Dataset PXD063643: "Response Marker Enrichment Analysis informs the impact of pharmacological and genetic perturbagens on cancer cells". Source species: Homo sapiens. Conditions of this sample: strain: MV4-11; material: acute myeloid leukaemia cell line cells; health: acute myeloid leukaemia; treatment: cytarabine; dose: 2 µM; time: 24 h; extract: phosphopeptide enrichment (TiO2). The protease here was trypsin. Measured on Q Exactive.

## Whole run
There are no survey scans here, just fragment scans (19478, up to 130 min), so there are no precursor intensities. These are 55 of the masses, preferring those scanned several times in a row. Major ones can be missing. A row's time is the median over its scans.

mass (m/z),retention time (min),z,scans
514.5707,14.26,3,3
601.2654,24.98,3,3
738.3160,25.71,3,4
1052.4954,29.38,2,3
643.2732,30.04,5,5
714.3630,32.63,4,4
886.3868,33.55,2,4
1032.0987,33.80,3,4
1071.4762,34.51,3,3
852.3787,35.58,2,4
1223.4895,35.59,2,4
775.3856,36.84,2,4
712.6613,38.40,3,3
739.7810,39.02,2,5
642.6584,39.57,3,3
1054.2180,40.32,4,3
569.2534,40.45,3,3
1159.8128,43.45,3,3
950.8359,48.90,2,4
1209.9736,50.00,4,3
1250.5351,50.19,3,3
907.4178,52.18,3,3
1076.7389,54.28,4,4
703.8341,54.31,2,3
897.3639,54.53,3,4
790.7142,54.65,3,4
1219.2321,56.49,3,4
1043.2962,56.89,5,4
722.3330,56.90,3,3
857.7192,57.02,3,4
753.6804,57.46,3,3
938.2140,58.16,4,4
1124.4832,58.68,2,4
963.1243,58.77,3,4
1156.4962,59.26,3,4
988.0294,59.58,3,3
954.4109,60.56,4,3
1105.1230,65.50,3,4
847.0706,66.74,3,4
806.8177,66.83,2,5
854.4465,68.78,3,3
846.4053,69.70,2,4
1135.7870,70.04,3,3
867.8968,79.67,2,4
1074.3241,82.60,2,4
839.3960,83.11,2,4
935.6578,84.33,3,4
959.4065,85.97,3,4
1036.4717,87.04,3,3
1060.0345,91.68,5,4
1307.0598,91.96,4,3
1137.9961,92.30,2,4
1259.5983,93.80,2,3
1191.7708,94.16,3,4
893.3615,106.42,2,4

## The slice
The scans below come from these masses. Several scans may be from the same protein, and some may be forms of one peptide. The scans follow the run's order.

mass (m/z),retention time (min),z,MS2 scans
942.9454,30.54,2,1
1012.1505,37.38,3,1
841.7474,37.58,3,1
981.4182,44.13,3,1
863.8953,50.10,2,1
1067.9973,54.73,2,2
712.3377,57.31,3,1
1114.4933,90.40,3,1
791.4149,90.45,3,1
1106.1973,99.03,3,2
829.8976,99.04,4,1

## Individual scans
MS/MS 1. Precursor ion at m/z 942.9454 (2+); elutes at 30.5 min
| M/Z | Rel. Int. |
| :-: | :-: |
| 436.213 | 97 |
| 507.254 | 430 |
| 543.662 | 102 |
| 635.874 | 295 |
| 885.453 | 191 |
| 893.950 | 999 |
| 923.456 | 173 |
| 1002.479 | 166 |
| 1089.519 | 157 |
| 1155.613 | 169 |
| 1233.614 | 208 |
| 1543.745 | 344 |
Assignments:
1002.479: y9+
1089.519: y10+ +S
436.213: b5+
507.254: b6+ +A
1543.745: b17-H3PO4+
893.950: parent-H3PO4++
Possible peptides:
#1 (pyro)-QGLGPASTTSPSPGPRS(ph)PK, 0.75
#2 (pyro)-QGLGPASTTSPS(ph)PGPRSPK, 0.10
Too few site-determining ions to place the modification firmly.
From: Rho GTPase-activating protein 4 (ARHGAP4, P98171)

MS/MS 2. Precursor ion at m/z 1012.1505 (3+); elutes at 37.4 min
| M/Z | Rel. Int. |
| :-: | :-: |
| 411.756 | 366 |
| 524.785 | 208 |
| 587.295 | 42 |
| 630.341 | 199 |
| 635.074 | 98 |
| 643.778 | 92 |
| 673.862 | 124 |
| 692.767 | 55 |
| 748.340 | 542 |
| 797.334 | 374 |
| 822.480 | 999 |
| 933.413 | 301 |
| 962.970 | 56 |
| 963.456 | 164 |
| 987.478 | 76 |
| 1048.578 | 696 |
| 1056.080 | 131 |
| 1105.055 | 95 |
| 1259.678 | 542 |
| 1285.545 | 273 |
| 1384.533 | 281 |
Assignments:
822.480: y7+
1048.578: y9+ +PE
1259.678: y11+ +PN
630.341: y11++
1105.055: y19++
Possible peptides:
#1 ASLGTGTAS(ph)PRTSLEVS(ph)PNPEPPEKPVR, 0.25
#2 ASLGTGTAS(ph)PRTS(ph)LEVSPNPEPPEKPVR, 0.10
#3 ASLGTGTAS(ph)PRT(ph)SLEVSPNPEPPEKPVR, 0.05
#4 AS(ph)LGTGTASPRTSLEVS(ph)PNPEPPEKPVR, 0.05
Too few site-determining ions to place the modification firmly.
From: Bridging integrator 2 (BIN2, Q9UBW5), if the peptide is right

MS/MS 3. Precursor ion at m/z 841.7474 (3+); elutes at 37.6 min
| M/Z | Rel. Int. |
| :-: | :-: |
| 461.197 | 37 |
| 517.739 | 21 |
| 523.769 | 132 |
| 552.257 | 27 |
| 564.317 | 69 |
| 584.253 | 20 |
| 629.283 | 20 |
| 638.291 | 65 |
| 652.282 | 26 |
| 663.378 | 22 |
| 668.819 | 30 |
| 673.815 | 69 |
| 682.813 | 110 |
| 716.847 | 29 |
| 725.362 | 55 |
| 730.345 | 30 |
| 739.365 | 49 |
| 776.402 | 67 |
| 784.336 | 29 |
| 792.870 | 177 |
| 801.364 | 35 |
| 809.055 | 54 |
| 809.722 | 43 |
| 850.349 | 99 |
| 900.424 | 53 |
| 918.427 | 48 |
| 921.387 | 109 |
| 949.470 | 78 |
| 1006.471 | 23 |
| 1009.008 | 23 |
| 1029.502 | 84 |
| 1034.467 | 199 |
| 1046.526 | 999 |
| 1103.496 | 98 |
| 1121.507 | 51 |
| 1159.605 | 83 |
Assignments: no assignments
Possible peptides: unassigned

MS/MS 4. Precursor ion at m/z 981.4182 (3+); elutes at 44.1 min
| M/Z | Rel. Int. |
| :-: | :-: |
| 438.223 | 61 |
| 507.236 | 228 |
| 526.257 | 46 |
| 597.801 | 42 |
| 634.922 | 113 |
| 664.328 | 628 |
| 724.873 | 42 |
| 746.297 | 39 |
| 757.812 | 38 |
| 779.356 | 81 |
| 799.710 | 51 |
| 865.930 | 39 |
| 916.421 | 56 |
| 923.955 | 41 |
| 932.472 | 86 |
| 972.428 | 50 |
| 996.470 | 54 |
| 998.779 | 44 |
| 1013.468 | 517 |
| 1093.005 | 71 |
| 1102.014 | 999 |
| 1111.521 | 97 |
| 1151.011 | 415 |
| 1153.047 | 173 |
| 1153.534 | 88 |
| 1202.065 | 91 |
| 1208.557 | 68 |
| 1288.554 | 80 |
Assignments:
664.328: y6+
779.356: y7+ +D
916.421: y8+ +H
1013.468: y9+ +P
507.236: y9++
1151.011: y20-H3PO4++
526.257: b6-H2O+
Possible peptides:
#1 SGGLQTPEC(cam)LS(ph)REGS(ph)PIPHDPEFGSK, 0.35
#2 SGGLQT(ph)PEC(cam)LSREGS(ph)PIPHDPEFGSK, 0.10
Too few site-determining ions to place the modification firmly.
From: Forkhead box protein K1 (FOXK1, P85037), if the peptide is right

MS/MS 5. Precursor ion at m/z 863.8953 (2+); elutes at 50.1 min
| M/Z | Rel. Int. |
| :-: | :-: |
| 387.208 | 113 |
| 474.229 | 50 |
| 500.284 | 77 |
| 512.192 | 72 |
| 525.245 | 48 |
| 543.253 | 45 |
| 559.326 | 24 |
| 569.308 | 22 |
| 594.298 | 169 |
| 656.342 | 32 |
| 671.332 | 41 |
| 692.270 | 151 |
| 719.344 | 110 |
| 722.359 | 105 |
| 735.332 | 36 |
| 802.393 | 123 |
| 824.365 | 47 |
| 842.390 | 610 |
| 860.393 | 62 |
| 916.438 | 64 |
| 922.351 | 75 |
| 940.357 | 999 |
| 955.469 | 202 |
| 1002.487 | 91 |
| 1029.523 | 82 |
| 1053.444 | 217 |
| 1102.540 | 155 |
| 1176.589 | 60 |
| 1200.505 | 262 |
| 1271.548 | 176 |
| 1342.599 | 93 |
Assignments:
940.357: y8+
1053.444: y9+ +L
1200.505: y10+ +F
1271.548: y11+ +A
1342.599: y12+ +A
842.390: y8-H3PO4+
922.351: y8-H2O+
955.469: y9-H3PO4+
1102.540: y10-H3PO4+
671.332: y13-H3PO4++
656.342: b7-H2O+
500.284: internal-PAAFL
Possible peptides:
#1 LSSPAAFLPAC(cam)NS(ph)PSK, 0.65
#2 LSSPAAFLPAC(cam)NSPS(ph)K, 0.25
Too few site-determining ions to place the modification firmly.
From: C2 domain-containing protein 5 (C2CD5, Q86YS7)

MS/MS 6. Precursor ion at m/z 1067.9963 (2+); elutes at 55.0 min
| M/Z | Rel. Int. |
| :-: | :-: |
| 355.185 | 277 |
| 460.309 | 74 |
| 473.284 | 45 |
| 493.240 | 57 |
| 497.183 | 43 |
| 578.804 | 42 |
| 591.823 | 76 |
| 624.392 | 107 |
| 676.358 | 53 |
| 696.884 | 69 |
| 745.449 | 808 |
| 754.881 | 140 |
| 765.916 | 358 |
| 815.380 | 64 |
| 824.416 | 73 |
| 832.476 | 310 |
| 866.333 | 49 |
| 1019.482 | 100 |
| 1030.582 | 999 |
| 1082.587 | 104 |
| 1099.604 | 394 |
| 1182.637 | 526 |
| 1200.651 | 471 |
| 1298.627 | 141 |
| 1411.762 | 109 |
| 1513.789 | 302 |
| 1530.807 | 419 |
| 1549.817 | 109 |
Assignments:
460.309: y4+
745.449: y7+ +PST
832.476: y8+ +S
1030.582: y10+ +PT
1298.627: y12+ +TS(ph)
754.881: y14++ +PL
1099.604: y11-H3PO4+
1200.651: y12-H3PO4+
Possible peptides:
#1 TATVSS(ph)PLTS(ph)PTSPSTLSLK, 0.35
#2 TATVS(ph)SPLTS(ph)PTSPSTLSLK, 0.35
#3 TAT(ph)VSSPLTS(ph)PTSPSTLSLK, 0.15
#4 T(ph)ATVSSPLTS(ph)PTSPSTLSLK, 0.05
Too few site-determining ions to place the modification firmly.
From: Bridging integrator 2 (BIN2, Q9UBW5)

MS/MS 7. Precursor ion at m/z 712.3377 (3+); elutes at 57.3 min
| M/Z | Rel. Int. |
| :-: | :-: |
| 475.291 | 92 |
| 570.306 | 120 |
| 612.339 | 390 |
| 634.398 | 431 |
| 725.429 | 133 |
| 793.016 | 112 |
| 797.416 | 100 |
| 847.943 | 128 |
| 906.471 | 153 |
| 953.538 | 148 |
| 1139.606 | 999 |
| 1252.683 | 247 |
Assignments:
475.291: y4+
612.339: y5+ +H
725.429: y6+ +I
953.538: y8+ +DI
1139.606: y10+ +GE
570.306: y10++
1252.683: y11+ +L
797.416: y15-H3PO4++
847.943: y16-H3PO4++
Possible peptides:
#1 VQDTS(ph)NTGLGEDIIHQLSK, 0.60
#2 VQDTSNT(ph)GLGEDIIHQLSK, 0.20
#3 VQDT(ph)SNTGLGEDIIHQLSK, 0.05
Too few site-determining ions to place the modification firmly.
From: WD repeat-containing protein 75 (WDR75, Q8IWA0)

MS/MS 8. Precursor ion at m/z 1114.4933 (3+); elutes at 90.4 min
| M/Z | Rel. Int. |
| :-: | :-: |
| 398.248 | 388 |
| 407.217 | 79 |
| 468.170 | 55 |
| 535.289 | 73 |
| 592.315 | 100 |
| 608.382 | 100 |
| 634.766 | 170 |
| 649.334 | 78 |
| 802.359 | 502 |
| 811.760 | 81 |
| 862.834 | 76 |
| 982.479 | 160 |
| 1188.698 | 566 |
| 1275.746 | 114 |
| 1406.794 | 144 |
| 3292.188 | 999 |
Assignments:
398.248: y4+
608.382: y6+ +PL
1188.698: y11+
1275.746: y12+ +S
1406.794: y13+ +M
811.760: b13++
862.834: b15-H3PO4++
Possible peptides:
#1 LDS(ph)ETES(ph)DHDDAFLSIMSPEIQLPLPPGK, 0.35
#2 LDSET(ph)ES(ph)DHDDAFLSIMSPEIQLPLPPGK, 0.20
#3 LDS(ph)ET(ph)ESDHDDAFLSIMSPEIQLPLPPGK, 0.20
#4 LDS(ph)ETESDHDDAFLS(ph)IMSPEIQLPLPPGK, 0.05
Too few site-determining ions to place the modification firmly.
From: Protein capicua homolog (CIC, Q96RK0), if the peptide is right

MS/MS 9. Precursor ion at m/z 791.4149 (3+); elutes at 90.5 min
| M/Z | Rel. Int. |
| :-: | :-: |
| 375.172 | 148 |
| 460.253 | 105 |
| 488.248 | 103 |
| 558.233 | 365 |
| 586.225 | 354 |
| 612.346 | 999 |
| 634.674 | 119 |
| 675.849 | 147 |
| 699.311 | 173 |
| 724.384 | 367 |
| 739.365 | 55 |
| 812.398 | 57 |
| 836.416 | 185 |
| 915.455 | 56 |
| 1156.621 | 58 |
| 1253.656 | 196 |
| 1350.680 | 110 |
Assignments:
612.346: y6+
915.455: y9+ +TSD
1253.656: y13+
1350.680: y14+ +P
675.849: y14++
724.384: y15++ +P
586.225: b5+
699.311: b6+ +L
812.398: b7+ +L
375.172: b4-H3PO4+
488.248: b5-H3PO4+
558.233: a5+
Possible peptides:
#1 (pyro)-QPS(ph)PLLLLPPPAGLTSDPGPSVR, 0.90
From: Protein capicua homolog (CIC, Q96RK0)

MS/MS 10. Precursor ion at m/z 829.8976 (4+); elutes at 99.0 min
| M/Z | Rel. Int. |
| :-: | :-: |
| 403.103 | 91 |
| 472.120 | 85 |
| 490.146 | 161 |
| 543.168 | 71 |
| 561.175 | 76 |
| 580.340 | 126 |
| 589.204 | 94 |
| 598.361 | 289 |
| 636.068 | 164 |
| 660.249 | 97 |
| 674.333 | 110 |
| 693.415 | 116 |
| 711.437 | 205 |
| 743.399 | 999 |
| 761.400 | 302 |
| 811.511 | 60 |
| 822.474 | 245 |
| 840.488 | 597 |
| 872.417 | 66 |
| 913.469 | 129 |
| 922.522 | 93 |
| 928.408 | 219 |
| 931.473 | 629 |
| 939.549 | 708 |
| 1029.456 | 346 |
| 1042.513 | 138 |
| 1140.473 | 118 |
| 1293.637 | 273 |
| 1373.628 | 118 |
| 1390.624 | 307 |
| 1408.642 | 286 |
Assignments:
761.400: y7+
928.408: y8+ +S(ph)
1029.456: y9+ +T
598.361: b6+
711.437: b7+ +L
840.488: b8+ +E
939.549: b9+ +V
743.399: y7-H2O+
931.473: y9-H3PO4+
1293.637: y12-H3PO4+
822.474: b8-H2O+
922.522: b9-NH3+
Possible peptides:
#1 ATLQALLEVVASDDGDVLDSFQTS(ph)PSTESLK, 0.35
#2 ATLQALLEVVASDDGDVLDSFQTSPSTES(ph)LK, 0.20
#3 ATLQALLEVVASDDGDVLDSFQTSPS(ph)TESLK, 0.15
#4 ATLQALLEVVASDDGDVLDSFQTSPST(ph)ESLK, 0.10
Too few site-determining ions to place the modification firmly.
From: Rho GTPase-activating protein 4 (ARHGAP4, P98171)

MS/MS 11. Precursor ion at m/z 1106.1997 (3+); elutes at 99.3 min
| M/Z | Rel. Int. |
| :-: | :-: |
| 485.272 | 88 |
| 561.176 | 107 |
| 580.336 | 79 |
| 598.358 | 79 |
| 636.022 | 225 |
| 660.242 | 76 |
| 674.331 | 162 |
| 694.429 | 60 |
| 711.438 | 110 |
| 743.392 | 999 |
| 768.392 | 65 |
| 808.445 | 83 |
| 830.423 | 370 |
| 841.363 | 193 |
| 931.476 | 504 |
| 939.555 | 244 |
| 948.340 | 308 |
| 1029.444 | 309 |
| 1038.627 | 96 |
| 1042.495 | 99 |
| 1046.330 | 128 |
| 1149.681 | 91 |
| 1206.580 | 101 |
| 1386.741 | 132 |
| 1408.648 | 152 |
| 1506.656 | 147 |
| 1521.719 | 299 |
Assignments:
841.363: y7+
1029.444: y9+ +TS
1506.656: y13+
485.272: b5+
598.358: b6+ +L
711.438: b7+ +L
939.555: b9+ +EV
1038.627: b10+ +V
743.392: y7-H3PO4+
830.423: y8-H3PO4+
931.476: y9-H3PO4+
1206.580: y11-H3PO4+
1408.648: y13-H3PO4+
1521.719: y14-H3PO4+
580.336: b6-H2O+
Possible peptides:
#1 ATLQALLEVVASDDGDVLDSFQTSPS(ph)TESLK, 0.35
#2 ATLQALLEVVASDDGDVLDSFQTSPSTES(ph)LK, 0.30
#3 ATLQALLEVVASDDGDVLDSFQTSPST(ph)ESLK, 0.20
Too few site-determining ions to place the modification firmly.
From: Rho GTPase-activating protein 4 (ARHGAP4, P98171)

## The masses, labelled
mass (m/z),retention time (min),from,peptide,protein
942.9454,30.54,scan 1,(pyro)-QGLGPASTTSPSPGPRS(ph)PK (site uncertain),ARHGAP4
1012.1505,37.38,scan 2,ASLGTGTAS(ph)PRTSLEVS(ph)PNPEPPEKPVR (only a guess),"BIN2, if the peptide is right"
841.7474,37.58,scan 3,no label,-
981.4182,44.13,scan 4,SGGLQTPEC(cam)LS(ph)REGS(ph)PIPHDPEFGSK (only a guess),"FOXK1, if the peptide is right"
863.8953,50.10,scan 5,LSSPAAFLPAC(cam)NS(ph)PSK (site uncertain),C2CD5
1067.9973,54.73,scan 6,TATVSS(ph)PLTS(ph)PTSPSTLSLK (site uncertain),BIN2
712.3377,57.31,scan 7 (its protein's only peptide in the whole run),VQDTS(ph)NTGLGEDIIHQLSK (site uncertain),WDR75 (rests on one peptide)
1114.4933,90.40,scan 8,LDS(ph)ETES(ph)DHDDAFLSIMSPEIQLPLPPGK (only a guess),"CIC, if the peptide is right"
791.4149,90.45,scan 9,(pyro)-QPS(ph)PLLLLPPPAGLTSDPGPSVR,CIC
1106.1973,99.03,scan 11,ATLQALLEVVASDDGDVLDSFQTSPS(ph)TESLK (site uncertain),ARHGAP4
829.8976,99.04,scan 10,ATLQALLEVVASDDGDVLDSFQTS(ph)PSTESLK (site uncertain),ARHGAP4

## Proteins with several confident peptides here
- Scans 1, 10 and 11: 2 peptides of Rho GTPase-activating protein 4 (ARHGAP4, P98171). These scans cover residues 385-415 and 890-908 of its 946 residues.